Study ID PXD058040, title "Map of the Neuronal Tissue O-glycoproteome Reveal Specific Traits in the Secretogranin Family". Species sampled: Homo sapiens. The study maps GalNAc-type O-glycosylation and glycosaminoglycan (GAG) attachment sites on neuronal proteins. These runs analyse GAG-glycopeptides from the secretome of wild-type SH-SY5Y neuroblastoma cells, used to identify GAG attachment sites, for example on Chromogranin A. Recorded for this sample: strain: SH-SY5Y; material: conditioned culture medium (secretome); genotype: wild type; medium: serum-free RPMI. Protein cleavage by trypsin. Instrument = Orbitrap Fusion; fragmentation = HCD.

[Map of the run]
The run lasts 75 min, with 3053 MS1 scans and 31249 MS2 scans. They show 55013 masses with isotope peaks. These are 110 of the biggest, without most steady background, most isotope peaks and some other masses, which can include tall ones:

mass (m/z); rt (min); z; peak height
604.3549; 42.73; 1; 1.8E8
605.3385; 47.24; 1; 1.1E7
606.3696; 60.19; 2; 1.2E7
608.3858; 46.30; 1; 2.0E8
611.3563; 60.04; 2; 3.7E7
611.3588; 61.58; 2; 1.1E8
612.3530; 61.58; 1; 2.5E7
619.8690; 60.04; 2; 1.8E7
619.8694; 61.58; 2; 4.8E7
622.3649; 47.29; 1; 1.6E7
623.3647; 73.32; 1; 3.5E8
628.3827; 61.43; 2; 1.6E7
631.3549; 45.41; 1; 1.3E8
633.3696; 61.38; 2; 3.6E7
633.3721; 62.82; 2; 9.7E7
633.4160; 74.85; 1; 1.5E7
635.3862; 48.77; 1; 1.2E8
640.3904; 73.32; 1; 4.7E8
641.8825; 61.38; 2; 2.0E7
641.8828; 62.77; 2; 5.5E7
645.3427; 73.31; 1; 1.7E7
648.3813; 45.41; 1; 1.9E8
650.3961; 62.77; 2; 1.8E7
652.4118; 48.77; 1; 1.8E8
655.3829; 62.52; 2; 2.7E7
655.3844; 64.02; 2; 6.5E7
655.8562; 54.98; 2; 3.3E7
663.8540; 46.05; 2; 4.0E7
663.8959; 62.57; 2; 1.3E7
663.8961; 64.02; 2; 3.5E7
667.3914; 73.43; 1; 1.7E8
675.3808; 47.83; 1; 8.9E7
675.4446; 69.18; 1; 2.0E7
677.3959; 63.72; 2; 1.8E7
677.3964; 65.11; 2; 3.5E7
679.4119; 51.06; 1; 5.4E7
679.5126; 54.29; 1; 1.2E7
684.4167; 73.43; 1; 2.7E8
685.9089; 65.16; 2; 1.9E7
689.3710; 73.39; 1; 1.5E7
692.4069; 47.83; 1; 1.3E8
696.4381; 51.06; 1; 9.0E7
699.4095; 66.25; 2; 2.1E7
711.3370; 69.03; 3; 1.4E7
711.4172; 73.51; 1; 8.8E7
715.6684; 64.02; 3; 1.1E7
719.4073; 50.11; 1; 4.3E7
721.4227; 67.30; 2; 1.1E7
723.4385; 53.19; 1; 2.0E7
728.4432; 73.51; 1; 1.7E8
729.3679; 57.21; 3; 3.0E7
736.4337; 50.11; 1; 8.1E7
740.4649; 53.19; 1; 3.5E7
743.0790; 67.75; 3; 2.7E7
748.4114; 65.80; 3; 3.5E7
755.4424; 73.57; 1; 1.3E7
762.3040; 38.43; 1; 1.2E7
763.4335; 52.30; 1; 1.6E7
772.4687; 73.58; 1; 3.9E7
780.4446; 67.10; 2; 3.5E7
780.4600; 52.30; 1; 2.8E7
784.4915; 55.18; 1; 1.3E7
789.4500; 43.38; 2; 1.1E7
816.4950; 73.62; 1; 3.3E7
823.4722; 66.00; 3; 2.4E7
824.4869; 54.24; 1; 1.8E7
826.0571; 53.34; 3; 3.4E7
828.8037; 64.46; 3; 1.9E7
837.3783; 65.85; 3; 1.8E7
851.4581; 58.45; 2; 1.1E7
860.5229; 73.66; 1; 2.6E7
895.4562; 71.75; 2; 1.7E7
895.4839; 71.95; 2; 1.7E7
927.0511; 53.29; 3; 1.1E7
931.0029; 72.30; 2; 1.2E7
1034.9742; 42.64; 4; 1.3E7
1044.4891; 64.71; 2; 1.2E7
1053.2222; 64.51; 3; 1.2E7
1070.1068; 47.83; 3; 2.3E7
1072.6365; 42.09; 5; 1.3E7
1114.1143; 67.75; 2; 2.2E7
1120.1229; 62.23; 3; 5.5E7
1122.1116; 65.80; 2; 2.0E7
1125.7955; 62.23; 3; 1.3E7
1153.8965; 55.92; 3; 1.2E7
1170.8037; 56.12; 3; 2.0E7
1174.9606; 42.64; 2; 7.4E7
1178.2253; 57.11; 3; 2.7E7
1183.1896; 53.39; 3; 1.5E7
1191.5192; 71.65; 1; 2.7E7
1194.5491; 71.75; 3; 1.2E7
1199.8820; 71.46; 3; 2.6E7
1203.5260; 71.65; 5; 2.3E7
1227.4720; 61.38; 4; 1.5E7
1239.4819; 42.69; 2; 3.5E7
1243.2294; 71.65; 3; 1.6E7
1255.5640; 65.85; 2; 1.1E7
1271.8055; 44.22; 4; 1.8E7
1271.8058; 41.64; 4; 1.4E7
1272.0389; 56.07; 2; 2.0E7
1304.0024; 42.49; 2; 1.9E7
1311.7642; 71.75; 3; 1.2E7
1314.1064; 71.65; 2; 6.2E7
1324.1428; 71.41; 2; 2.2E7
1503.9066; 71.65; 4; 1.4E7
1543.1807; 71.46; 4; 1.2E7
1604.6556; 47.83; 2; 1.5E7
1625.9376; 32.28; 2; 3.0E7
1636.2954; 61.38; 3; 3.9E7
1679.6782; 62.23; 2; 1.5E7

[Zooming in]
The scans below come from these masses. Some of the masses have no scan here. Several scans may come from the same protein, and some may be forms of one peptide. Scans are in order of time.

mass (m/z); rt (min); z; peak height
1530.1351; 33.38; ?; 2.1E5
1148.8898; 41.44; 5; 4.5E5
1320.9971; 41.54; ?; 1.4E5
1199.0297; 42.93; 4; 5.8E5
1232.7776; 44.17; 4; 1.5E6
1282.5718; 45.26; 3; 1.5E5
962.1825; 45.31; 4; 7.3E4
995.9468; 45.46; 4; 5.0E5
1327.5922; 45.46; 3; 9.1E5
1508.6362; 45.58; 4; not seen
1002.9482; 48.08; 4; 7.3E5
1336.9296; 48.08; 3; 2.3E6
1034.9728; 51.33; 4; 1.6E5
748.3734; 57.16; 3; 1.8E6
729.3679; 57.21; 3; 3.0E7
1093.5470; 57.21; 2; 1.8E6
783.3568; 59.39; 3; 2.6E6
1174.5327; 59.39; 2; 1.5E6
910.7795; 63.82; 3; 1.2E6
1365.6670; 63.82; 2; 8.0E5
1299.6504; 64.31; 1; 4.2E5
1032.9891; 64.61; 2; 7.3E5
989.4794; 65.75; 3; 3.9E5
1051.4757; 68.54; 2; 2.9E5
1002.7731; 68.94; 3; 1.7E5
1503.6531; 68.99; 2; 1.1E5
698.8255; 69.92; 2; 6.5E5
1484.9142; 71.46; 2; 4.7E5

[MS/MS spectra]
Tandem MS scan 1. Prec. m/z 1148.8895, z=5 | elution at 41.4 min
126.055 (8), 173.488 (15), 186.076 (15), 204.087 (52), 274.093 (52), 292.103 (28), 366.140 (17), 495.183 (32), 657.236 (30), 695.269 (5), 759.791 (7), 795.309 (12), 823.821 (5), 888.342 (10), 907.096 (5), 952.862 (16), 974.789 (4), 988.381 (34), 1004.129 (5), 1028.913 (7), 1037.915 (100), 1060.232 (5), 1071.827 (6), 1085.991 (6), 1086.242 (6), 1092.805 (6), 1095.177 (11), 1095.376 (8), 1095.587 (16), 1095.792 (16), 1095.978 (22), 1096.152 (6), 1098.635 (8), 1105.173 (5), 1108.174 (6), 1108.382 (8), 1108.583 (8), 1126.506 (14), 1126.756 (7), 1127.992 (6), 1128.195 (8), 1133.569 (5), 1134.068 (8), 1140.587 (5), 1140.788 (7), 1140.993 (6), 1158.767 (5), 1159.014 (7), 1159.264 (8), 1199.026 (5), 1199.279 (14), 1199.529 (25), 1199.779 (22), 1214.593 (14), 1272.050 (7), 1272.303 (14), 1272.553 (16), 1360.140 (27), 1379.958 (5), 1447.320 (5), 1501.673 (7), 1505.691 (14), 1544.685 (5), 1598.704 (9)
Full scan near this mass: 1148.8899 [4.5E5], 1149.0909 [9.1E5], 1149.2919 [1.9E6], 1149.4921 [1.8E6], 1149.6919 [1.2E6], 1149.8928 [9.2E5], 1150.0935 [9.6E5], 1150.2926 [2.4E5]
Peptide candidates: not identified

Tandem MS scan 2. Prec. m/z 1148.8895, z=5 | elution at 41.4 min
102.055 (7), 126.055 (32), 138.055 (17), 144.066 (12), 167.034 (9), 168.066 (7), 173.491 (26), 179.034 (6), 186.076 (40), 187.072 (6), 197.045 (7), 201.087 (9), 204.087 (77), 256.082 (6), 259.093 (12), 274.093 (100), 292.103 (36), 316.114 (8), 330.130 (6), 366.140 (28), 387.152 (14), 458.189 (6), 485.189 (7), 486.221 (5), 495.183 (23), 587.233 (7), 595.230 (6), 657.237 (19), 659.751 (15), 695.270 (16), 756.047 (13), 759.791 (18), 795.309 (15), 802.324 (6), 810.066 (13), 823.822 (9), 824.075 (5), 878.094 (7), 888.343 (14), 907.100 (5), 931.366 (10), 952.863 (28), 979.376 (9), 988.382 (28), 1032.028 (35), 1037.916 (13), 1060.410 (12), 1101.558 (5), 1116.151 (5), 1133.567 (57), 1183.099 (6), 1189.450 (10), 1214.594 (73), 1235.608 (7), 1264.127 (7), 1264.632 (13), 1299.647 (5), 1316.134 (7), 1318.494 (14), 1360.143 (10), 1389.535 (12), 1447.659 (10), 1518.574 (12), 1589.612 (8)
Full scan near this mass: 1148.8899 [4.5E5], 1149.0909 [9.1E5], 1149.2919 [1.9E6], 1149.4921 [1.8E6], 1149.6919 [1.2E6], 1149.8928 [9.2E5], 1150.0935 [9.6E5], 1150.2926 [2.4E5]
Peptide candidates: none found

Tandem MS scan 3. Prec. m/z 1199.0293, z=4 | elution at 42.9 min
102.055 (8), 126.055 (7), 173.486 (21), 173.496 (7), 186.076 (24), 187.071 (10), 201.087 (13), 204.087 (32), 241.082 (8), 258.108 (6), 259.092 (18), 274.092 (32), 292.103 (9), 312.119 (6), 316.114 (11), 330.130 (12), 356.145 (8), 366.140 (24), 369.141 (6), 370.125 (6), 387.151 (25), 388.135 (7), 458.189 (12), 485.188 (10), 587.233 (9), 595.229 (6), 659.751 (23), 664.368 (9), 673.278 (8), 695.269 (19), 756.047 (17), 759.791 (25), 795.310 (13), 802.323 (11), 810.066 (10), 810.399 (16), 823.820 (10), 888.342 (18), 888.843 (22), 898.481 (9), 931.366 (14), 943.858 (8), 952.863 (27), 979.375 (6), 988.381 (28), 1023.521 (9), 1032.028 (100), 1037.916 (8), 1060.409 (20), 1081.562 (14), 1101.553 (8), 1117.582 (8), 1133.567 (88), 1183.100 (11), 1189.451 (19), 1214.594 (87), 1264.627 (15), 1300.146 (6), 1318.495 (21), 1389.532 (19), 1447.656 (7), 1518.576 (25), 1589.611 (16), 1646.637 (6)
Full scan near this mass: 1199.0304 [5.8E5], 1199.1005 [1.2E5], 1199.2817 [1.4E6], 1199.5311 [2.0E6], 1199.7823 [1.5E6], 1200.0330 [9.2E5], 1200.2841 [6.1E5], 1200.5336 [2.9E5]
Peptide candidates: unknown

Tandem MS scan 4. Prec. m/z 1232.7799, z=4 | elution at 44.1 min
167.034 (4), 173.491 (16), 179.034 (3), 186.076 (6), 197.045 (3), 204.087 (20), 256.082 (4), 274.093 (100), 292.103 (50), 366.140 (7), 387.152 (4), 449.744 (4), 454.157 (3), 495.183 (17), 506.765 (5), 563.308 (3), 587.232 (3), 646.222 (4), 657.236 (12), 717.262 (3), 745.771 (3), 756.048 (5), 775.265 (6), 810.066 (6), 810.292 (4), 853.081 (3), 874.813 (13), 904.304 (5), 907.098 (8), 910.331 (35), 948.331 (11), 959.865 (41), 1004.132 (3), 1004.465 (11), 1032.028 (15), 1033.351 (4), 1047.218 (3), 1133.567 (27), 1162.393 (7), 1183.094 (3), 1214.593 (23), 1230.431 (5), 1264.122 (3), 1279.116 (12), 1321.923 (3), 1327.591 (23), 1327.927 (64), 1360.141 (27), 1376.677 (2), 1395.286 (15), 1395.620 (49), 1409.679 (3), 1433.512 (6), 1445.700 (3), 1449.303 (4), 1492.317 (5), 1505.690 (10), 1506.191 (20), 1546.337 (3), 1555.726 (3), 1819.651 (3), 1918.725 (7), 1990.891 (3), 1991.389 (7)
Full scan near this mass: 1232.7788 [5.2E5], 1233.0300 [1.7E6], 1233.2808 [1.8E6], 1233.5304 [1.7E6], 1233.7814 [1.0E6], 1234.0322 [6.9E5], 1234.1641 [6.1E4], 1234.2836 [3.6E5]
Peptide candidates: unidentified

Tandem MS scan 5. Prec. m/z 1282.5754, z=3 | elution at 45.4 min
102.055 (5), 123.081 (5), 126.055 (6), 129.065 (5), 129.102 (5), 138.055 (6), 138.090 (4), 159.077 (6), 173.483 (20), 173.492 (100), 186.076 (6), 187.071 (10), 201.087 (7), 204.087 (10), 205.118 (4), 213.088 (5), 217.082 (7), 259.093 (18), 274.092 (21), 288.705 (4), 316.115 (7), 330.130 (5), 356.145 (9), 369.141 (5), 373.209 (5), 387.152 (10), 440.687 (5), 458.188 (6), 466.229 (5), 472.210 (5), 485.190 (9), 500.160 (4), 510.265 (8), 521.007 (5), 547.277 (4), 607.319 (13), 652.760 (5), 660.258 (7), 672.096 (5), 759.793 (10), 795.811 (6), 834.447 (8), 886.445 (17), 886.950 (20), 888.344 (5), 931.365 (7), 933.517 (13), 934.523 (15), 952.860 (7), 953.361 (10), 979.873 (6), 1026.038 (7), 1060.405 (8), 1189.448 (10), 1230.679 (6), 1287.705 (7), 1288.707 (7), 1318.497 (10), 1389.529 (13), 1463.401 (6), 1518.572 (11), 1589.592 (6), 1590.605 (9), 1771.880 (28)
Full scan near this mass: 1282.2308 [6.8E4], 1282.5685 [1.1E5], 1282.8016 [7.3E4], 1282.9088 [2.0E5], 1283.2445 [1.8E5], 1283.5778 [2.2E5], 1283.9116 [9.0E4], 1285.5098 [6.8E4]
Peptide candidates:
1) REEEEEEEEEAEAGEEAVPEEEGPTVVLNPHPSLG, 99%
Interpreted peaks:
  373.209 y_4
  510.265 y_5
  607.319 y_6
  834.447 y_8
  933.517 y_9
  1230.679 y_12
  1287.705 y_13
  1771.880 y_17
  886.445 y_17^2
  931.365 b_7
  1060.405 b_8
  1189.448 b_9
  1318.497 b_10
  1389.529 b_11
  1518.572 b_12
  759.793 b_12^2
  1589.592 b_13
  888.344 b_15^2
  952.860 b_16^2
  979.873 b_17-NH3^2
  316.115 int(GEE)
  330.130 int(EEA)
  356.145 int(PEE)
  387.152 int(EAGE)
  485.190 int(PEEE)
  102.055 imm(E)
  886.950 y_17^2 M+1
  934.523 y_9 M+1
  953.361 b_16^2 M+1
  1288.707 y_13 M+1
  1590.605 b_13 M+1

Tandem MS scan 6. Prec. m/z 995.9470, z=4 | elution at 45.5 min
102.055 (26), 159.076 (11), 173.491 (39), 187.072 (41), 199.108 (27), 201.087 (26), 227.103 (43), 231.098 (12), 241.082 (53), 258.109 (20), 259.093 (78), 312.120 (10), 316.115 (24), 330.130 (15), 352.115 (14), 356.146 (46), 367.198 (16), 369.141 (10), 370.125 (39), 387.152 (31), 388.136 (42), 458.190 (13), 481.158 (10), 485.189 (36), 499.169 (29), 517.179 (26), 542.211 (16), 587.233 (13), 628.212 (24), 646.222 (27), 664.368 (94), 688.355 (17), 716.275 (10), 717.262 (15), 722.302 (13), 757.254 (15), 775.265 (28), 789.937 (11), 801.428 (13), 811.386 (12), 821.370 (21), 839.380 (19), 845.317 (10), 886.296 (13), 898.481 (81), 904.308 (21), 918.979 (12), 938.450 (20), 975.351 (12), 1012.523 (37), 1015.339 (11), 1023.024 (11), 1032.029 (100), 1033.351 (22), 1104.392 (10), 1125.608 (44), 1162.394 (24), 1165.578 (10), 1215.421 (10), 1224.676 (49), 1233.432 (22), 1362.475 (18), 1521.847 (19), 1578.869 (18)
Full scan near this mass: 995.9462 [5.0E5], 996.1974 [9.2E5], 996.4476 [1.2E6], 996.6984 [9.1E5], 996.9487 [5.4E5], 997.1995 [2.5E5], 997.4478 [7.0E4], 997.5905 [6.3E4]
Peptide candidates:
1) EEEEEEEEEAEAGEEAVPEEEGPTVVLNPHPSLGYK, 99%
Interpreted peaks:
  367.198 y_3
  664.368 y_6
  801.428 y_7
  898.481 y_8
  1012.523 y_9
  1125.608 y_10
  1224.676 y_11
  1521.847 y_14
  1578.869 y_15
  789.937 y_15^2
  918.979 y_17^2
  1032.029 y_19^2
  688.355 y_19^3
  259.093 b_2
  388.136 b_3
  517.179 b_4
  646.222 b_5
  775.265 b_6
  904.308 b_7
  1033.351 b_8
  1162.394 b_9
  1233.432 b_10
  1362.475 b_11
  1023.024 y_19-H2O^2
  241.082 b_2-H2O
  370.125 b_3-H2O
  499.169 b_4-H2O
  628.212 b_5-H2O
  757.254 b_6-H2O
  886.296 b_7-H2O
  1015.339 b_8-H2O
  1215.421 b_10-H2O
  102.055 a_1
  231.098 a_2
  159.076 int(GE-CO)
  187.072 int(GE)
  199.108 int(PT)
  201.087 int(EA)
  227.103 int(PE)
  258.109 int(EAG)
  312.120 int(EEA-H2O)
  316.115 int(GEE)
  330.130 int(EEA)
  356.146 int(PEE)
  387.152 int(EAGE)
  485.189 int(PEEE)
  542.211 int(PEEEG)

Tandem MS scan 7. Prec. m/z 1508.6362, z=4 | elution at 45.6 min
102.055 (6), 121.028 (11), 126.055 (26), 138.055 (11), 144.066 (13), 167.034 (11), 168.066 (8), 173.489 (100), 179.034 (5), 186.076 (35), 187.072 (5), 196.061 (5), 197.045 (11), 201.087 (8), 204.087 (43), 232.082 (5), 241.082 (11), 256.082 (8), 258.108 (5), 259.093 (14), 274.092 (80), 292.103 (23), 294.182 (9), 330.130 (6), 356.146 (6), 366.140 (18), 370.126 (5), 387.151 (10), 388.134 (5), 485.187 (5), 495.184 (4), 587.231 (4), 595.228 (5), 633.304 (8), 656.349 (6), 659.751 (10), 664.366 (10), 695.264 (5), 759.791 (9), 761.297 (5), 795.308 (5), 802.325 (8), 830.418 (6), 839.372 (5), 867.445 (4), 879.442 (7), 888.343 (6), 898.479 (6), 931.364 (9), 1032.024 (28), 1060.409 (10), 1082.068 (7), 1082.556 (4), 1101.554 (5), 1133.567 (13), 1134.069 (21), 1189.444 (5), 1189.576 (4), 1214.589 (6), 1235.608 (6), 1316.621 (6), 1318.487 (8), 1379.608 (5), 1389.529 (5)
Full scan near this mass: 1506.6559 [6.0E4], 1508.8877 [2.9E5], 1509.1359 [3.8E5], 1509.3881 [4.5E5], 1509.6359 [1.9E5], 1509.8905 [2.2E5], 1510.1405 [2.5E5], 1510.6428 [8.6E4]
Peptide candidates: unknown

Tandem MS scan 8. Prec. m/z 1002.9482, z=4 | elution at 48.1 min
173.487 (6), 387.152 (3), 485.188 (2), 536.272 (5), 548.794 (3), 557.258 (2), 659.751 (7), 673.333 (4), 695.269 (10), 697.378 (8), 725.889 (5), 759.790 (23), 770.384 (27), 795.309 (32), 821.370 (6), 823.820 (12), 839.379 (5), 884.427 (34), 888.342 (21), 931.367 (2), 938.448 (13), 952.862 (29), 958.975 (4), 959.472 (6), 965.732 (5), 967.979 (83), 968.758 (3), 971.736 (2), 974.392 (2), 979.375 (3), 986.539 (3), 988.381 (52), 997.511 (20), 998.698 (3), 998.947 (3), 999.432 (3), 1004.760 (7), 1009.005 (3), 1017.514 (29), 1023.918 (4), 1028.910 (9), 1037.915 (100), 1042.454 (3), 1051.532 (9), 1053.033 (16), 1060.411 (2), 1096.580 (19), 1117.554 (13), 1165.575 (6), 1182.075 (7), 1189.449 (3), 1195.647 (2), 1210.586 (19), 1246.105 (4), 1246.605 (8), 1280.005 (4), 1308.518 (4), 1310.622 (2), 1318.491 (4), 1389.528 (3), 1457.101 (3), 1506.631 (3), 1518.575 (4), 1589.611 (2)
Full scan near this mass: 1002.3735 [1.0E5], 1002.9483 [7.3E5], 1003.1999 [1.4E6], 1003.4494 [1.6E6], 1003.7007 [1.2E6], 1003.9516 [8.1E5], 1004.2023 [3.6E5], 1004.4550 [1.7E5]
Compared with scan 5, this peptide measures about 163.06 Da heavier. Recurring here: scan 5's b_9, b_10, b_11, b_12, b_12^2, b_13, b_15^2 and b_16^2. Moved by the same mass: scan 5's y_4 to 536.272 (y_5 here), y_5 to 673.333 (y_6 here), y_6 to 770.384 (y_7 here), y_8 to 997.511 (y_9 here), y_9 to 1096.580 (y_10 here).
Peptide candidates:
1) REEEEEEEEEAEAGEEAVPEEEGPTVVLNPHPSLGY, 99%
Interpreted peaks:
  536.272 y_5
  673.333 y_6
  770.384 y_7
  884.427 y_8
  997.511 y_9
  1096.580 y_10
  548.794 y_10^2
  1195.647 y_11
  697.378 y_13^2
  725.889 y_14^2
  967.979 y_18^2
  1017.514 y_19^2
  1053.033 y_20^2
  1117.554 y_21^2
  1182.075 y_22^2
  1210.586 y_23^2
  1246.105 y_24^2
  1310.622 y_25^2
  931.367 b_7
  1060.411 b_8
  1189.449 b_9
  1318.491 b_10
  659.751 b_10^2
  1389.528 b_11
  695.269 b_11^2
  1518.575 b_12
  759.790 b_12^2
  1589.611 b_13
  795.309 b_13^2
  823.820 b_14^2
  888.342 b_15^2
  952.862 b_16^2
  988.381 b_17^2
  1037.915 b_18^2
  1280.005 b_22^2
  1308.518 b_23^2
  1457.101 b_26^2
  1506.631 b_27^2
  958.975 y_18-H2O^2
  959.472 y_18-NH3^2
  1009.005 y_19-NH3^2
  979.375 b_17-H2O^2
  1028.910 b_18-H2O^2
  998.698 precursor-NH3^4
  387.152 int(EAGE)
  485.188 int(PEEE)
  998.947 precursor-NH3^4 M+1
  1246.605 y_24^2 M+1

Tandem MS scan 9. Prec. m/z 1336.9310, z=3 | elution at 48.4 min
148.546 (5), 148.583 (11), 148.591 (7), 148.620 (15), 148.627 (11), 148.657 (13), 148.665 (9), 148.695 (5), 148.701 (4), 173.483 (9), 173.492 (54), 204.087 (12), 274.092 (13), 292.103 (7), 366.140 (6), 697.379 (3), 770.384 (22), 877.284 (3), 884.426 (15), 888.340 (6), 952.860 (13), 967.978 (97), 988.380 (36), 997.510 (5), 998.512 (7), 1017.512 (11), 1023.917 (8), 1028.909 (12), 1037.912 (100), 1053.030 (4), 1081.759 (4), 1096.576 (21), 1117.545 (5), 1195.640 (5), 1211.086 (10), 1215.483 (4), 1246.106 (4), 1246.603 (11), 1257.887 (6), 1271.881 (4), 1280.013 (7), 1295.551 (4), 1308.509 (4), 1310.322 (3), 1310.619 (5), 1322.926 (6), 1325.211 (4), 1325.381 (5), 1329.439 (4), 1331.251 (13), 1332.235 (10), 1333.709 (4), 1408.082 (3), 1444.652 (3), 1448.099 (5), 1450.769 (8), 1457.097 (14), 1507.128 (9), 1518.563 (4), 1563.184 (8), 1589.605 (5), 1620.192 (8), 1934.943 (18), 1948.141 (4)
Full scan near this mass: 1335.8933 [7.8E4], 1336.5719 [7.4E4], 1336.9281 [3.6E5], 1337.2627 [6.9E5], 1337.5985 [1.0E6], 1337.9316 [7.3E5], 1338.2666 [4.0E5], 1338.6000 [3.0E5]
Same neutral mass as scan 8, at another charge and at about the same time. Recurring here: that scan's y_11, y_13^2, y_18^2, y_19^2, y_20^2, y_21^2, y_24^2 and y_25^2.
Peptide candidates:
1) REEEEEEEEEAEAGEEAVPEEEGPTVVLNPHPSLGY, 90%
Interpreted peaks:
  770.384 y_7
  884.426 y_8
  997.510 y_9
  1096.576 y_10
  1195.640 y_11
  697.379 y_13^2
  1450.769 y_14
  1934.943 y_18
  967.978 y_18^2
  1017.512 y_19^2
  1053.030 y_20^2
  1117.545 y_21^2
  1246.106 y_24^2
  1310.619 y_25^2
  1518.563 b_12
  1589.605 b_13
  888.340 b_15^2
  952.860 b_16^2
  988.380 b_17^2
  1037.912 b_18^2
  1215.483 b_21^2
  1280.013 b_22^2
  1308.509 b_23^2
  1457.097 b_26^2
  1563.184 b_28^2
  1620.192 b_29^2
  1028.909 b_18-H2O^2
  1448.099 b_26-H2O^2
  1331.251 precursor-NH3^3
  1246.603 y_24^2 M+1

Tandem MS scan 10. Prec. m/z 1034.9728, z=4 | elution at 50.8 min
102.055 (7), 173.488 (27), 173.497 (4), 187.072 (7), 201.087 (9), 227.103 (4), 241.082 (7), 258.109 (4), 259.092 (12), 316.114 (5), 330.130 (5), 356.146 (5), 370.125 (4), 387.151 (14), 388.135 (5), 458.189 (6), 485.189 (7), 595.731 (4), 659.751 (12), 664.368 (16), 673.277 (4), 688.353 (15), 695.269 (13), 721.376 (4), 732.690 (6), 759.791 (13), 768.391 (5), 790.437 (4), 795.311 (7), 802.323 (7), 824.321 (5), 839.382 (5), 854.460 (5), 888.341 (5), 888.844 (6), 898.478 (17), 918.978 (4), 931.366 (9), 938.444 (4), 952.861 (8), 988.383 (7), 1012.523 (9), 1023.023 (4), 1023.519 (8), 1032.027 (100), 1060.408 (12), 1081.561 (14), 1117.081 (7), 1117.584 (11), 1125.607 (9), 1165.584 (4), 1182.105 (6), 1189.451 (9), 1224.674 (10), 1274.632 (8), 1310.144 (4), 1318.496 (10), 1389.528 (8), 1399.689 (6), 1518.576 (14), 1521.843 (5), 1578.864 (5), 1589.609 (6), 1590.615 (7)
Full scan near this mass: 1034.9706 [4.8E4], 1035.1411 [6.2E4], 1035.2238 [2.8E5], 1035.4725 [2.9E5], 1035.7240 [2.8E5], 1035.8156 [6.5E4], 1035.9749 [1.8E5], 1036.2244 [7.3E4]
Compared with scan 9, this peptide measures about 128.09 Da heavier. The peaks in common include that scan's b_12, b_13, b_15^2, b_16^2 and b_17^2. Moved by the same mass: that scan's y_7 to 898.478 (y_8 here), y_8 to 1012.523 (y_9 here), y_9 to 1125.607 (y_10 here), y_10 to 1224.674 (y_11 here), y_14 to 1578.864 (y_15 here).
Peptide candidates:
1) REEEEEEEEEAEAGEEAVPEEEGPTVVLNPHPSLGYK, 99%
Interpreted peaks:
  664.368 y_6
  898.478 y_8
  1012.523 y_9
  1125.607 y_10
  1224.674 y_11
  1521.843 y_14
  1578.864 y_15
  854.460 y_16^2
  918.978 y_17^2
  1032.027 y_19^2
  688.353 y_19^3
  1081.561 y_20^2
  721.376 y_20^3
  1117.081 y_21^2
  1274.632 y_24^2
  1310.144 y_25^2
  673.277 b_5
  802.323 b_6
  931.366 b_7
  1060.408 b_8
  1189.451 b_9
  1318.496 b_10
  659.751 b_10^2
  1389.528 b_11
  695.269 b_11^2
  1518.576 b_12
  759.791 b_12^2
  1589.609 b_13
  795.311 b_13^2
  888.341 b_15^2
  952.861 b_16^2
  988.383 b_17^2
  1023.023 y_19-H2O^2
  1023.519 y_19-NH3^2
  187.072 int(GE)
  201.087 int(EA)
  227.103 int(PE)
  241.082 int(EE-H2O)
  258.109 int(EAG)
  259.092 int(EE)
  316.114 int(GEE)
  330.130 int(EEA)
  356.146 int(PEE)
  370.125 int(EEE-H2O)
  387.151 int(EAGE)
  388.135 int(EEE)
  485.189 int(PEEE)
  102.055 imm(E)
  888.844 b_15^2 M+1
  1117.584 y_21^2 M+1
  1590.615 b_13 M+1

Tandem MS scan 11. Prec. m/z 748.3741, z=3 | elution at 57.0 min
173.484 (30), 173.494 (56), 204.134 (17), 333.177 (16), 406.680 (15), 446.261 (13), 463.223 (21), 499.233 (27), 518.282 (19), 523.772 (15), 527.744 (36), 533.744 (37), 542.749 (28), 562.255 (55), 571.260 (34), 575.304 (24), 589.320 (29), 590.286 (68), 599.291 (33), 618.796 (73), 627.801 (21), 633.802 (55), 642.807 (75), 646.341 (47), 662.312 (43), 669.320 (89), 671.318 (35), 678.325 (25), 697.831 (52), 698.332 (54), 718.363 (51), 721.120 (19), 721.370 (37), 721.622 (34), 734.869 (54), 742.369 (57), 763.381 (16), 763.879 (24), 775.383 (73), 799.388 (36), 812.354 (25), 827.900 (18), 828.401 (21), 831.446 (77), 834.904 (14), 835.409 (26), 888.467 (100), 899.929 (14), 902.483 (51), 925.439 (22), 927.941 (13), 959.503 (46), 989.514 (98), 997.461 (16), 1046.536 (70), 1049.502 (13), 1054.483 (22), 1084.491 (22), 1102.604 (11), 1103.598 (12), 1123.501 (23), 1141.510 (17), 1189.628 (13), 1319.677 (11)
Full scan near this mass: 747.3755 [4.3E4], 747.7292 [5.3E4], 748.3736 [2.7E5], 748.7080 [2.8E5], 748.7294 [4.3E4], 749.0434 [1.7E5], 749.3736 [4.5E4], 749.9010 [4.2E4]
Peptide candidates: unknown

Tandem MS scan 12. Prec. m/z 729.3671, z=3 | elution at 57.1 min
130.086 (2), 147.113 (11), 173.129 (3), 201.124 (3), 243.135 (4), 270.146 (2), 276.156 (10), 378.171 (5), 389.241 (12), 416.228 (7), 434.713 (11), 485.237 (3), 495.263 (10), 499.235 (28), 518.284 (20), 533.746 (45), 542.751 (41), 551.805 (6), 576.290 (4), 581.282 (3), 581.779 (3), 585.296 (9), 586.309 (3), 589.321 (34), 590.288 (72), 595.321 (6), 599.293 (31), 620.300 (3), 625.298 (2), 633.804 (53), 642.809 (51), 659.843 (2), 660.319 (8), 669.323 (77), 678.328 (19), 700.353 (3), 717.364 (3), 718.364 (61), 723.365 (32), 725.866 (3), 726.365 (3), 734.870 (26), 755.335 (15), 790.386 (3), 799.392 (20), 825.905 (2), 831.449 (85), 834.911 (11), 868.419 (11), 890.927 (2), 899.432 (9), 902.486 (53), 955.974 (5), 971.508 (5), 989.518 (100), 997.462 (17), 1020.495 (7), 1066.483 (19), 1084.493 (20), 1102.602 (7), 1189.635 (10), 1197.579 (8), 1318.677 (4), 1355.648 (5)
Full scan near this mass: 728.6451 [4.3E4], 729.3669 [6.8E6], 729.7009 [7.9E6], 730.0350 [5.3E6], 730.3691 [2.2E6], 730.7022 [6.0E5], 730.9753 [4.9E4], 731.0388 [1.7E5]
Peptide candidates:
1) RPEDQELESLSAIEAELEK, 95%
Interpreted peaks:
  147.113 y_1
  276.156 y_2
  389.241 y_3
  518.284 y_4
  589.321 y_5
  718.364 y_6
  831.449 y_7
  416.228 y_7^2
  902.486 y_8
  989.518 y_9
  495.263 y_9^2
  1102.602 y_10
  551.805 y_10^2
  1189.635 y_11
  595.321 y_11^2
  1318.677 y_12
  659.843 y_12^2
  755.335 b_6
  378.171 b_6^2
  868.419 b_7
  434.713 b_7^2
  997.462 b_8
  499.235 b_8^2
  1084.493 b_9
  542.751 b_9^2
  1197.579 b_10
  599.293 b_10^2
  642.809 b_11^2
  1355.648 b_12
  678.328 b_12^2
  734.870 b_13^2
  799.392 b_14^2
  834.911 b_15^2
  899.432 b_16^2
  955.974 b_17^2
  1020.495 b_18^2
  130.086 y_1-NH3
  700.353 y_6-H2O
  971.508 y_9-H2O
  1066.483 b_9-H2O
  533.746 b_9-H2O^2
  590.288 b_10-H2O^2
  633.804 b_11-H2O^2
  669.323 b_12-H2O^2
  725.866 b_13-H2O^2
  790.386 b_14-H2O^2
  825.905 b_15-H2O^2
  723.365 precursor-H2O^3
  173.129 int(SL-CO)
  201.124 int(SL)
  243.135 int(EL)
  726.365 b_13-H2O^2 M+1

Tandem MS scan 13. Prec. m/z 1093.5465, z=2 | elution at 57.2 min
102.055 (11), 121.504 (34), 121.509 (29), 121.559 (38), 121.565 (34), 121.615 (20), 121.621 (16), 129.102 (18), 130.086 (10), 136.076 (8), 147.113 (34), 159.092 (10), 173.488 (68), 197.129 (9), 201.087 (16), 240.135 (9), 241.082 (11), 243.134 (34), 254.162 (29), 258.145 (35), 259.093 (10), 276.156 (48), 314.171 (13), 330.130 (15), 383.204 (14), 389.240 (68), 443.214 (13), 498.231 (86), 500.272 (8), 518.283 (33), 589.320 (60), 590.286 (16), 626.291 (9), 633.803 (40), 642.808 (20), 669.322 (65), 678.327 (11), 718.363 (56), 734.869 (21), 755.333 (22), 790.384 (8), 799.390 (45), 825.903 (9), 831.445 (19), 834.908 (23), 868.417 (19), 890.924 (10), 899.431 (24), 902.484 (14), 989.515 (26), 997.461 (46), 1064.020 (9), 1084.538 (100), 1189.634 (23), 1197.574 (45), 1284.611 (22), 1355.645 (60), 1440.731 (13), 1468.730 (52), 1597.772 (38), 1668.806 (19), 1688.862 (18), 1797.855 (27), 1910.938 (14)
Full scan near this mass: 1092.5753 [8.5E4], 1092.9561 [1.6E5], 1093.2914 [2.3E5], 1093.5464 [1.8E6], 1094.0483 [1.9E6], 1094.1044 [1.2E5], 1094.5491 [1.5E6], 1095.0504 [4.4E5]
Same neutral mass as scan 12, in a different charge state and at about the same time. Shared peaks include that scan's y_3, y_4, y_5, y_6, y_7, y_8, y_9 and y_11.
Peptide candidates:
1) RPEDQELESLSAIEAELEK, 99%
Interpreted peaks:
  147.113 y_1
  276.156 y_2
  389.240 y_3
  518.283 y_4
  589.320 y_5
  718.363 y_6
  831.445 y_7
  902.484 y_8
  989.515 y_9
  1189.634 y_11
  1688.862 y_15
  254.162 b_2
  383.204 b_3
  498.231 b_4
  626.291 b_5
  755.333 b_6
  868.417 b_7
  997.461 b_8
  1197.574 b_10
  1284.611 b_11
  642.808 b_11^2
  1355.645 b_12
  678.327 b_12^2
  1468.730 b_13
  734.869 b_13^2
  1597.772 b_14
  799.390 b_14^2
  1668.806 b_15
  834.908 b_15^2
  1797.855 b_16
  899.431 b_16^2
  1910.938 b_17
  129.102 y_1-H2O
  130.086 y_1-NH3
  258.145 y_2-H2O
  500.272 y_4-H2O
  590.286 b_10-H2O^2
  633.803 b_11-H2O^2
  669.322 b_12-H2O^2
  790.384 b_14-H2O^2
  825.903 b_15-H2O^2
  890.924 b_16-NH3^2
  1440.731 a_13
  1084.538 precursor-H2O^2
  201.087 int(EA)
  243.134 int(EL)
  314.171 int(AIE)
  330.130 int(EAE)
  443.214 int(IEAE)
  102.055 imm(E)

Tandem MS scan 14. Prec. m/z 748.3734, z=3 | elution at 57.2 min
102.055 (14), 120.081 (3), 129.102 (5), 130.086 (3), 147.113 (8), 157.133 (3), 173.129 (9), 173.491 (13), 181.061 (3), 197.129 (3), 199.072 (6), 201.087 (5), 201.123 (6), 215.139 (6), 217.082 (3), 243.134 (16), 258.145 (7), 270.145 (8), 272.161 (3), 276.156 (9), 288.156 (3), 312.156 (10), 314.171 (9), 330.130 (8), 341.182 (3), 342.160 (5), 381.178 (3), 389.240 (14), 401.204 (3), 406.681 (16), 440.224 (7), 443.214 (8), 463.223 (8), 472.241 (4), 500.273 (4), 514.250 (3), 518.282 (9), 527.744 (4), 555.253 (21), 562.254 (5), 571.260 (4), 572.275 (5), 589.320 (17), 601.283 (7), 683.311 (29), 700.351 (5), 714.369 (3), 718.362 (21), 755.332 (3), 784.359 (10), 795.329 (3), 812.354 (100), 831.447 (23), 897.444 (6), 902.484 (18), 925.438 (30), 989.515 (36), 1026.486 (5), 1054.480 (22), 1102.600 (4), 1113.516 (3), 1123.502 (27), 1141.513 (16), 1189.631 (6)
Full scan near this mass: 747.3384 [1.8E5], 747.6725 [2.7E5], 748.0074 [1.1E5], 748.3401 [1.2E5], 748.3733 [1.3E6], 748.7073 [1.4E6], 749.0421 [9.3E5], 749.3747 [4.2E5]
Against scan 12, this peptide measures about 57.02 Da heavier. The peaks in common include scan 12's y_4, y_5, y_6, y_7, y_8, y_9, y_10 and y_11. Shifted by that mass, divided by the ion's charge: that scan's b_6 to 812.354, b_6^2 to 406.681, b_7 to 925.438, b_7^2 to 463.223, b_8 to 1054.480.
Peptide candidates:
1) [Carbamidomethyl]-RPEDQELESLSAIEAELEK, 70%
Interpreted peaks:
  147.113 y_1
  276.156 y_2
  389.240 y_3
  518.282 y_4
  589.320 y_5
  718.362 y_6
  831.447 y_7
  902.484 y_8
  989.515 y_9
  1102.600 y_10
  1189.631 y_11
  440.224 b_3
  555.253 b_4
  683.311 b_5
  342.160 b_5^2
  812.354 b_6
  406.681 b_6^2
  925.438 b_7
  463.223 b_7^2
  1054.480 b_8
  527.744 b_8^2
  1141.513 b_9
  571.260 b_9^2
  129.102 y_1-H2O
  130.086 y_1-NH3
  258.145 y_2-H2O
  500.273 y_4-H2O
  700.351 y_6-H2O
  795.329 b_6-NH3
  1123.502 b_9-H2O
  562.254 b_9-H2O^2
  784.359 a_6
  897.444 a_7
  1026.486 a_8
  1113.516 a_9
  173.129 int(SL-CO)
  199.072 int(ES-H2O)
  201.087 int(EA)
  201.123 int(SL)
  215.139 int(EL-CO)
  217.082 int(ES)
  243.134 int(EL)
  270.145 int(SLS-H2O)
  272.161 int(LSA)
  288.156 int(SLS)
  314.171 int(AIE)
  330.130 int(EAE)
  401.204 int(SAIE)
  443.214 int(IEAE)
  102.055 imm(E)

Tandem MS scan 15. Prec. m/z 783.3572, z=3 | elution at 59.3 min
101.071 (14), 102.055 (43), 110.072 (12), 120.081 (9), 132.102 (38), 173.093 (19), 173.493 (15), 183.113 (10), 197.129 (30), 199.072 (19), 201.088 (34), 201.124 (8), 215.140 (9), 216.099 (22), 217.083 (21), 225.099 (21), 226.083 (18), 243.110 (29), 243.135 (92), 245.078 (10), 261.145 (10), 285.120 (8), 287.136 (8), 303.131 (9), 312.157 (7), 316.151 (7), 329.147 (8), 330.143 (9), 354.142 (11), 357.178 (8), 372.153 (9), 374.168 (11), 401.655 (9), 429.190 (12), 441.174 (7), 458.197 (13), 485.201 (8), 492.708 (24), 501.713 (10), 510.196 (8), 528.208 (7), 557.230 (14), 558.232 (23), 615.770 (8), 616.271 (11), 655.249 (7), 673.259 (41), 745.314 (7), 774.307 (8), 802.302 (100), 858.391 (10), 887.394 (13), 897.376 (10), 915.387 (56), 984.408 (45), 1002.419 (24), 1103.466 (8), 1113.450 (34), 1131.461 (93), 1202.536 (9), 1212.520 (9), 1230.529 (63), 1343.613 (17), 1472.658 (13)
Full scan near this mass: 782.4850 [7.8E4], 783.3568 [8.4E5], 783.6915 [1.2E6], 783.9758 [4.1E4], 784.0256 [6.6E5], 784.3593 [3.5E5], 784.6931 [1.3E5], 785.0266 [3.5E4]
Peptide candidates:
1) HSGFEDELSEVLENQSSQAEL, 99%
Interpreted peaks:
  132.102 y_1
  261.145 y_2
  225.099 b_2
  429.190 b_4
  558.232 b_5
  673.259 b_6
  802.302 b_7
  401.655 b_7^2
  915.387 b_8
  458.197 b_8^2
  1002.419 b_9
  501.713 b_9^2
  1131.461 b_10
  1230.529 b_11
  615.770 b_11^2
  1343.613 b_12
  1472.658 b_13
  243.135 y_2-H2O
  858.391 y_8-H2O
  655.249 b_6-H2O
  897.376 b_8-H2O
  984.408 b_9-H2O
  492.708 b_9-H2O^2
  1113.450 b_10-H2O
  557.230 b_10-H2O^2
  1212.520 b_11-H2O
  774.307 a_7
  887.394 a_8
  1103.466 a_10
  1202.536 a_11
  173.093 int(AE-CO)
  183.113 int(LS-H2O)
  199.072 int(SE-H2O)
  201.088 int(AE)
  201.124 int(LS)
  216.099 int(QS)
  217.083 int(SE)
  243.110 int(NQ)
  245.078 int(ED)
  285.120 int(QSS-H2O)
  287.136 int(SQA)
  303.131 int(QSS)
  316.151 int(SEV)
  329.147 int(QAE)
  330.143 int(NQS)
  354.142 int(ENQ-H2O)
  357.178 int(LEN)
  372.153 int(ENQ)
  374.168 int(SSQA)
  101.071 imm(Q)
  102.055 imm(E)
  110.072 imm(H)
  120.081 imm(F)
  616.271 b_11^2 M+1

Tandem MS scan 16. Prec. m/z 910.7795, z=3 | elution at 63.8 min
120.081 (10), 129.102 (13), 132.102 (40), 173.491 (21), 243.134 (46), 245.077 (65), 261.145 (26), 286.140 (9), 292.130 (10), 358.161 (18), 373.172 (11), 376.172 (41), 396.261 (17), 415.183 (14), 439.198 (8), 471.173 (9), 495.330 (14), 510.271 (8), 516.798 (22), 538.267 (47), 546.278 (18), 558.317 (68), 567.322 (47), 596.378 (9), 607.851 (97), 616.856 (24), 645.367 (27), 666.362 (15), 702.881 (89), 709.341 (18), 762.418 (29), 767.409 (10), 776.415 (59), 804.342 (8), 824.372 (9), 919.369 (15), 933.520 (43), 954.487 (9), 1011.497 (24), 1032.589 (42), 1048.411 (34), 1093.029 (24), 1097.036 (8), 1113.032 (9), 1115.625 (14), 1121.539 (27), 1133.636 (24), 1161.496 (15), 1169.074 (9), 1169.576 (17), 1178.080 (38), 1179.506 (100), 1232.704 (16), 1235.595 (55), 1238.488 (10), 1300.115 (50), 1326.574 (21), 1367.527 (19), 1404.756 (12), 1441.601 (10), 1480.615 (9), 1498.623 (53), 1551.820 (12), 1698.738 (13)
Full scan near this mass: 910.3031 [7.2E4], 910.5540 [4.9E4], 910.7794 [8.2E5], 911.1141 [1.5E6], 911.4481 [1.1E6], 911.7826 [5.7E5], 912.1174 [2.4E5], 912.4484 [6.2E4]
Peptide candidates:
1) YGAFVKPAVVTVGDFPEEDYGLDEI, 99%
Interpreted peaks:
  132.102 y_1
  261.145 y_2
  376.172 y_3
  546.278 y_5
  709.341 y_6
  824.372 y_7
  1179.506 y_10
  1326.574 y_11
  1441.601 y_12
  1498.623 y_13
  1698.738 y_15
  1097.036 y_20^2
  292.130 b_3
  439.198 b_4
  538.267 b_5
  666.362 b_6
  933.520 b_9
  1032.589 b_10
  516.798 b_10^2
  1133.636 b_11
  567.322 b_11^2
  1232.704 b_12
  616.856 b_12^2
  645.367 b_13^2
  1404.756 b_14
  702.881 b_14^2
  1551.820 b_15
  776.415 b_15^2
  1011.497 b_19^2
  1093.029 b_20^2
  1121.539 b_21^2
  1178.080 b_22^2
  1235.595 b_23^2
  1300.115 b_24^2
  243.134 y_2-H2O
  358.161 y_3-H2O
  1161.496 y_10-H2O
  1480.615 y_13-H2O
  1115.625 b_11-H2O
  558.317 b_11-H2O^2
  607.851 b_12-H2O^2
  767.409 b_15-H2O^2
  1113.032 b_21-NH3^2
  1169.074 b_22-H2O^2
  1169.576 b_22-NH3^2
  510.271 a_5
  245.077 int(ED)
  286.140 int(GLD)
  373.172 int(TVGD)
  396.261 int(VKPA)
  415.183 int(GLDE)
  471.173 int(PEED)
  120.081 imm(F)

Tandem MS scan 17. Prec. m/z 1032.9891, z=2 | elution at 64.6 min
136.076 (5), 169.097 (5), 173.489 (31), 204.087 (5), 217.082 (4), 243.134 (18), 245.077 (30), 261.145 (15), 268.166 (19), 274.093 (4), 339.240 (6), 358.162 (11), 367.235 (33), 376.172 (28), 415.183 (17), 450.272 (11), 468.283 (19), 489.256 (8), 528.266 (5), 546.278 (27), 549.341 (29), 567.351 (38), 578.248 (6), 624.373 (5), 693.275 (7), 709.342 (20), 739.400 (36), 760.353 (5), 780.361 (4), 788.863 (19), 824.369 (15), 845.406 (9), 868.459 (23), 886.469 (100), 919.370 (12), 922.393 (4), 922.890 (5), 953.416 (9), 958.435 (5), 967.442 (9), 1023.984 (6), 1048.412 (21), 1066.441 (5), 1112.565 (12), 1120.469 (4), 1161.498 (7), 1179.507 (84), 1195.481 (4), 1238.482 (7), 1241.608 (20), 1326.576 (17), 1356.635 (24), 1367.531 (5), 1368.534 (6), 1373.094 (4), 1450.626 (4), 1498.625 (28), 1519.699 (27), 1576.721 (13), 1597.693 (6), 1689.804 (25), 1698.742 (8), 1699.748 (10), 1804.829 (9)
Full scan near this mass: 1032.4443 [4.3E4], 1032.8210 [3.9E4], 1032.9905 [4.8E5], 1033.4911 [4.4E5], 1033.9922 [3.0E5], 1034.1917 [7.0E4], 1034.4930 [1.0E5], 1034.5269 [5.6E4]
Against scan 16, the neutral mass is about 665.35 Da lighter. The peaks in common include scan 16's y_3, y_5, y_6, y_7, y_10, y_11, y_13 and y_15. Shifted by that mass: that scan's b_9 to 268.166 (b_3 here), b_10 to 367.235 (b_4 here), b_11 to 468.283 (b_5 here), b_12 to 567.351 (b_6 here), b_14 to 739.400 (b_8 here).
Peptide candidates:
1) PAVVTVGDFPEEDYGLDEI, 99%
Interpreted peaks:
  261.145 y_2
  376.172 y_3
  489.256 y_4
  546.278 y_5
  709.342 y_6
  824.369 y_7
  953.416 y_8
  1179.507 y_10
  1326.576 y_11
  1498.625 y_13
  1597.693 y_14
  1698.742 y_15
  169.097 b_2
  268.166 b_3
  367.235 b_4
  468.283 b_5
  567.351 b_6
  624.373 b_7
  739.400 b_8
  886.469 b_9
  1112.565 b_11
  1241.608 b_12
  1356.635 b_13
  1519.699 b_14
  1576.721 b_15
  1689.804 b_16
  1804.829 b_17
  243.134 y_2-H2O
  358.162 y_3-H2O
  528.266 y_5-H2O
  1161.498 y_10-H2O
  450.272 b_5-H2O
  549.341 b_6-H2O
  868.459 b_9-H2O
  339.240 a_4
  1023.984 precursor-H2O^2
  217.082 int(ED-CO)
  245.077 int(ED)
  415.183 int(GLDE)
  136.076 imm(Y)
  1699.748 y_15 M+1

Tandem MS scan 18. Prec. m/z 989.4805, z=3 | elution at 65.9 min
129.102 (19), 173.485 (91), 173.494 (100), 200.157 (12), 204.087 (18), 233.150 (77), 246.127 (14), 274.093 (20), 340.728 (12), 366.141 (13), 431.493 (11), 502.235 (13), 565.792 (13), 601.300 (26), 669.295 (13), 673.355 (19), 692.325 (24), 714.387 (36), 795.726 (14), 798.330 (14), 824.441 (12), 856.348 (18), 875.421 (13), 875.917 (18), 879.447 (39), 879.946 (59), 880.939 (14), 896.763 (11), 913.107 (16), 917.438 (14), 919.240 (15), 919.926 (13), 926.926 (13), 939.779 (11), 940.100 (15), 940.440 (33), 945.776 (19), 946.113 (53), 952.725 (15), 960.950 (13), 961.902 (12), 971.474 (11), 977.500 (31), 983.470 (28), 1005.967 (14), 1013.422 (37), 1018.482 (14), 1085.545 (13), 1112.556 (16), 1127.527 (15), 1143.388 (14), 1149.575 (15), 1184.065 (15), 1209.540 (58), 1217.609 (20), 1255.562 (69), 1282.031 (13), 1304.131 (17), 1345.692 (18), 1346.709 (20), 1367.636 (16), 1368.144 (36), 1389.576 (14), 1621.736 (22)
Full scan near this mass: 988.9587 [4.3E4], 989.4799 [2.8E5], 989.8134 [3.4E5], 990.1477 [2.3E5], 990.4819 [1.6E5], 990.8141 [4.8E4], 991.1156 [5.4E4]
Peptide candidates:
1) C[Carbamidomethyl]IVEVISDTLSKPSPMPVSQEC[Carbamidomethyl]FETL, 90%
Interpreted peaks:
  233.150 y_2
  669.295 y_5
  798.330 y_6
  1013.422 y_8
  1209.540 y_10
  1621.736 y_14
  875.421 y_15^2
  502.235 b_4
  601.300 b_5
  714.387 b_6
  1217.609 b_11
  1345.692 b_12
  673.355 b_12^2
  879.447 b_16^2
  977.500 b_18^2
  1149.575 b_21^2
  1367.636 b_24^2
  1112.556 b_10-H2O
  246.127 a_2
  983.470 precursor-H2O^3
  875.917 y_15^2 M+1
  879.946 b_16^2 M+1
  1368.144 b_24^2 M+1

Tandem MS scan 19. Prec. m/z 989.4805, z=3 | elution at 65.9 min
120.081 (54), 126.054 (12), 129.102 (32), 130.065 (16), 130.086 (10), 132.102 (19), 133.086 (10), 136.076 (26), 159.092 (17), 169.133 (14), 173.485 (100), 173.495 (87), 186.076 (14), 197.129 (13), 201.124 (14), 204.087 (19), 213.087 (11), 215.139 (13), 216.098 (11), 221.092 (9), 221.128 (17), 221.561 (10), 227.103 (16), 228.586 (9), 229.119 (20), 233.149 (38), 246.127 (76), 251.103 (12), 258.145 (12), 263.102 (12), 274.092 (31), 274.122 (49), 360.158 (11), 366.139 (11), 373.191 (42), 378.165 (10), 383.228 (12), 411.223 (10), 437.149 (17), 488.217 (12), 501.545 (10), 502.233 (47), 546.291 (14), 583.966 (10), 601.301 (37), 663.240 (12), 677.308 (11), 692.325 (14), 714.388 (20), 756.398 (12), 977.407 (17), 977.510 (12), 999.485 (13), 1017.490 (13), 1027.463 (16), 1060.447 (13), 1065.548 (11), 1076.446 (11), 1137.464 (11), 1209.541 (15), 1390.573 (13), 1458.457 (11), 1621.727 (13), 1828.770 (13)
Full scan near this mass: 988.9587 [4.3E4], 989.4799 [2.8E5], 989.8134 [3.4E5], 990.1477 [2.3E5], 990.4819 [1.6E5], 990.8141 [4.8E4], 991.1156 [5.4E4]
The same precursor as scan 18 and at about the same time. Recurring here: scan 18's b_4, b_5, b_6, b_18^2, y_2, y_10 and y_14.
Peptide candidates:
1) C[Carbamidomethyl]IVEVISDTLSKPSPMPVSQEC[Carbamidomethyl]FETL, 90%
Interpreted peaks:
  132.102 y_1
  233.149 y_2
  1209.541 y_10
  1621.727 y_14
  274.122 b_2
  373.191 b_3
  502.233 b_4
  601.301 b_5
  714.388 b_6
  1017.490 b_9
  977.510 b_18^2
  215.139 y_2-H2O
  999.485 b_9-H2O
  756.398 b_14-H2O^2
  246.127 a_2
  360.158 int(FET-H2O)
  378.165 int(FET)
  437.149 int(EC[Carbamidomethyl]F)
  120.081 imm(F)

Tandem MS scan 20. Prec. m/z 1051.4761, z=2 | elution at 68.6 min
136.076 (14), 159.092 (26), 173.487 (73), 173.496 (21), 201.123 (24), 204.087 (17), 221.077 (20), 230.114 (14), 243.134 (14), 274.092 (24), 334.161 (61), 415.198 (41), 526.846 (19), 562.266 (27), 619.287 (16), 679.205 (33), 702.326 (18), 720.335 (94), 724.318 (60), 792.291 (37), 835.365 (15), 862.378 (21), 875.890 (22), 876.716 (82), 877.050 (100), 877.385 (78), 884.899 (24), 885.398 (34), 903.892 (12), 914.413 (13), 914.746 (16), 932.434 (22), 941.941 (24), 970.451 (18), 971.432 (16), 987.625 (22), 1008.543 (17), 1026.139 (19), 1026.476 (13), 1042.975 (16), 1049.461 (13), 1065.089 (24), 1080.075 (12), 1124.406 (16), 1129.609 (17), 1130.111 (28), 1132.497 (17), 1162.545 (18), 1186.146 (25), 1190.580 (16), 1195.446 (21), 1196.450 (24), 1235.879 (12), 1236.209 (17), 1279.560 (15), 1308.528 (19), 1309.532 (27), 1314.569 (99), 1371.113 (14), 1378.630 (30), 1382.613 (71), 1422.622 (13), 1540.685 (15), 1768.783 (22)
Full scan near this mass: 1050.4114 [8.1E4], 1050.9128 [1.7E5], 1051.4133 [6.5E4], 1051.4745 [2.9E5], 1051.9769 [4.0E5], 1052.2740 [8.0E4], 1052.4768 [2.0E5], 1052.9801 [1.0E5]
Peptide candidates:
1) DIWFGTPEGEFVSM[Oxidation]GVISD, 99%
Interpreted peaks:
  221.077 y_2
  334.161 y_3
  724.318 y_7
  970.451 y_9
  1382.613 y_13
  1540.685 y_15
  415.198 b_3
  562.266 b_4
  619.287 b_5
  720.335 b_6
  1132.497 b_10
  1279.560 b_11
  1378.630 b_12
  1768.783 b_16
  702.326 b_6-H2O
  201.123 a_2
  159.092 imm(W)

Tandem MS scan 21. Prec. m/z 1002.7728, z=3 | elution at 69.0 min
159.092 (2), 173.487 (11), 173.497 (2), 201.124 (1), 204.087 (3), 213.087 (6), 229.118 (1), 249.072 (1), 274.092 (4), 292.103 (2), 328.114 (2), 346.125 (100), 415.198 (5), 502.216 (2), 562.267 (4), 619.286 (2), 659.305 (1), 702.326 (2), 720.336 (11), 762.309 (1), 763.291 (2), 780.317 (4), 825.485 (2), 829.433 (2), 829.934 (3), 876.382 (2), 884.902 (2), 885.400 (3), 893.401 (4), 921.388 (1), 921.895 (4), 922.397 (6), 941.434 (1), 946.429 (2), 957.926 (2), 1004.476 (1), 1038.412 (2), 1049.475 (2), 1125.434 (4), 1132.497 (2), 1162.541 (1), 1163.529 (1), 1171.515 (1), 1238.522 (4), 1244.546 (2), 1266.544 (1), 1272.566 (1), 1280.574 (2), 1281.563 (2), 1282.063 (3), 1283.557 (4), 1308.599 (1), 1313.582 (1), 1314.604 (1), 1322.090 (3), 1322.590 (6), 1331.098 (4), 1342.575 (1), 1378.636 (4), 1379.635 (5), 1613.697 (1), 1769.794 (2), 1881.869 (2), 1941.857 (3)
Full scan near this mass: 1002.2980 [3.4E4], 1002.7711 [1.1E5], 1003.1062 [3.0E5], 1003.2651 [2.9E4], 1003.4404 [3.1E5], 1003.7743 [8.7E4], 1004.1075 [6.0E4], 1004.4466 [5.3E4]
Against scan 20, this peptide measures about 904.36 Da heavier. Shared peaks include scan 20's b_3, b_4, b_5, b_6, b_10 and b_12. Shifted by that mass: that scan's y_2 to 1125.434 (y_11 here), y_3 to 1238.522 (y_12 here).
Peptide candidates:
1) DIWFGTPEGEFVSM[Oxidation]GVISDGNSYGVPDD, 99%
Interpreted peaks:
  249.072 y_2
  346.125 y_3
  502.216 y_5
  1038.412 y_10
  1125.434 y_11
  1238.522 y_12
  229.118 b_2
  415.198 b_3
  562.267 b_4
  619.286 b_5
  720.336 b_6
  946.429 b_8
  1132.497 b_10
  1378.636 b_12
  1881.869 b_17
  328.114 y_3-H2O
  702.326 b_6-H2O
  201.124 a_2
  213.087 int(PD)
  659.305 int(PEGEFV)
  159.092 imm(W)
  1379.635 b_12 M+1

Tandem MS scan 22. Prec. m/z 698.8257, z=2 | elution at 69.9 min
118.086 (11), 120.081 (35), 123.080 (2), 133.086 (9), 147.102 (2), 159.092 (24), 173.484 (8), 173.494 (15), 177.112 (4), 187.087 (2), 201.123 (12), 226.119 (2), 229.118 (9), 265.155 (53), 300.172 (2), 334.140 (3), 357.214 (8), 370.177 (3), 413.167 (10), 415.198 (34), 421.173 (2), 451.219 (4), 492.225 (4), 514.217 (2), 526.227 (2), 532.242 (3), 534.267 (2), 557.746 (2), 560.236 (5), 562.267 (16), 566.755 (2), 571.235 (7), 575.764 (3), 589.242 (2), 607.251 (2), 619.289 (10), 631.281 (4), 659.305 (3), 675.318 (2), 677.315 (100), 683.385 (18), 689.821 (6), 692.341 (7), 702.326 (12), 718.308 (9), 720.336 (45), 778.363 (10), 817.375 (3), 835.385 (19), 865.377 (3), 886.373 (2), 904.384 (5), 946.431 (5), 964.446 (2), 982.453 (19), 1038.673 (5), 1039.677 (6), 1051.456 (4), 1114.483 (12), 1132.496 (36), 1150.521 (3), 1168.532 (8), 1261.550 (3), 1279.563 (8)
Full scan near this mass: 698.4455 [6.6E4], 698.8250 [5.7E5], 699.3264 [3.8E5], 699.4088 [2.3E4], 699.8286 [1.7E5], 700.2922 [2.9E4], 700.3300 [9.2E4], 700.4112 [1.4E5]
Compared with scan 20, this peptide measures about 705.30 Da lighter. Recurring here: scan 20's b_3, b_4, b_5, b_6, b_10 and b_11. Shifted by that mass: that scan's y_9 to 265.155 (y_2 here), y_13 to 677.315 (y_6 here), y_15 to 835.385 (y_8 here).
Peptide candidates:
1) DIWFGTPEGEFV, 99%
Interpreted peaks:
  118.086 y_1
  265.155 y_2
  451.219 y_4
  677.315 y_6
  778.363 y_7
  835.385 y_8
  982.453 y_9
  1168.532 y_10
  229.118 b_2
  415.198 b_3
  562.267 b_4
  619.289 b_5
  720.336 b_6
  946.431 b_8
  1132.496 b_10
  1279.563 b_11
  659.305 y_6-H2O
  964.446 y_9-H2O
  1150.521 y_10-H2O
  702.326 b_6-H2O
  1114.483 b_10-H2O
  1261.550 b_11-H2O
  201.123 a_2
  692.341 a_6
  689.821 precursor-H2O^2
  300.172 int(IW)
  334.140 int(GEF)
  413.167 int(PEGE)
  492.225 int(WFGT)
  560.236 int(PEGEF)
  120.081 imm(F)
  159.092 imm(W)

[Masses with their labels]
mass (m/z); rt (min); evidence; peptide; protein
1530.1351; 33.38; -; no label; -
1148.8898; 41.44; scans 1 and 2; no label; -
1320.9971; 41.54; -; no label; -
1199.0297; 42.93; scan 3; no label; -
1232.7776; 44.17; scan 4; no label; -
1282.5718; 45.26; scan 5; REEEEEEEEEAEAGEEAVPEEEGPTVVLNPHPSLG; CHGA
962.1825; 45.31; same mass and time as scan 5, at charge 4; REEEEEEEEEAEAGEEAVPEEEGPTVVLNPHPSLG; CHGA
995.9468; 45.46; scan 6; EEEEEEEEEAEAGEEAVPEEEGPTVVLNPHPSLGYK; CHGA
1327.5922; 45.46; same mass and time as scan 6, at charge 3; EEEEEEEEEAEAGEEAVPEEEGPTVVLNPHPSLGYK; CHGA
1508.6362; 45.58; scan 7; no label; -
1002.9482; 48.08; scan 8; REEEEEEEEEAEAGEEAVPEEEGPTVVLNPHPSLGY; CHGA
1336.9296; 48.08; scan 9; REEEEEEEEEAEAGEEAVPEEEGPTVVLNPHPSLGY; CHGA
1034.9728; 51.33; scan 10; REEEEEEEEEAEAGEEAVPEEEGPTVVLNPHPSLGYK; CHGA
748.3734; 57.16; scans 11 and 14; [Carbamidomethyl]-RPEDQELESLSAIEAELEK (uncertain); CHGA, if the peptide is right
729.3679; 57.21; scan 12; RPEDQELESLSAIEAELEK; CHGA
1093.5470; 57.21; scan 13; RPEDQELESLSAIEAELEK; CHGA
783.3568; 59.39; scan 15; HSGFEDELSEVLENQSSQAEL; CHGA
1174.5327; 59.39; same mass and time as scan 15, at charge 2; HSGFEDELSEVLENQSSQAEL; CHGA
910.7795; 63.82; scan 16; YGAFVKPAVVTVGDFPEEDYGLDEI; TBCB
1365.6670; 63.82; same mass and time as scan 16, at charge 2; YGAFVKPAVVTVGDFPEEDYGLDEI; TBCB
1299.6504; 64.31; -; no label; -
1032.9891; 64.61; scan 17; PAVVTVGDFPEEDYGLDEI; TBCB
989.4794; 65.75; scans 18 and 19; C[Carbamidomethyl]IVEVISDTLSKPSPMPVSQEC[Carbamidomethyl]FETL; CHGA
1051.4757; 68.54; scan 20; DIWFGTPEGEFVSM[Oxidation]GVISD; MDH1
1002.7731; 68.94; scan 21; DIWFGTPEGEFVSM[Oxidation]GVISDGNSYGVPDD; MDH1
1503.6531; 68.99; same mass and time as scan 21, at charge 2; DIWFGTPEGEFVSM[Oxidation]GVISDGNSYGVPDD; MDH1
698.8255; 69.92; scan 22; DIWFGTPEGEFV; MDH1
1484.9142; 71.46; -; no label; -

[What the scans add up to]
- Scans 5, 6, 8, 9, 10, 12, 13, 15, 18 and 19: 7 peptides of Chromogranin-A (CHGA, P10645). These scans cover residues 35-60, 97-117, 227-263 and 428-446 of its 457 residues. Scan 14 may belong here too.
- Scans 16 and 17: 2 peptides of Tubulin-folding cofactor B (TBCB, Q99426). These scans cover residues 220-244 of its 244 residues.
- Scans 20, 21 and 22: 3 peptides of Malate dehydrogenase, cytoplasmic (MDH1, P40925). These scans cover residues 256-283 of its 334 residues.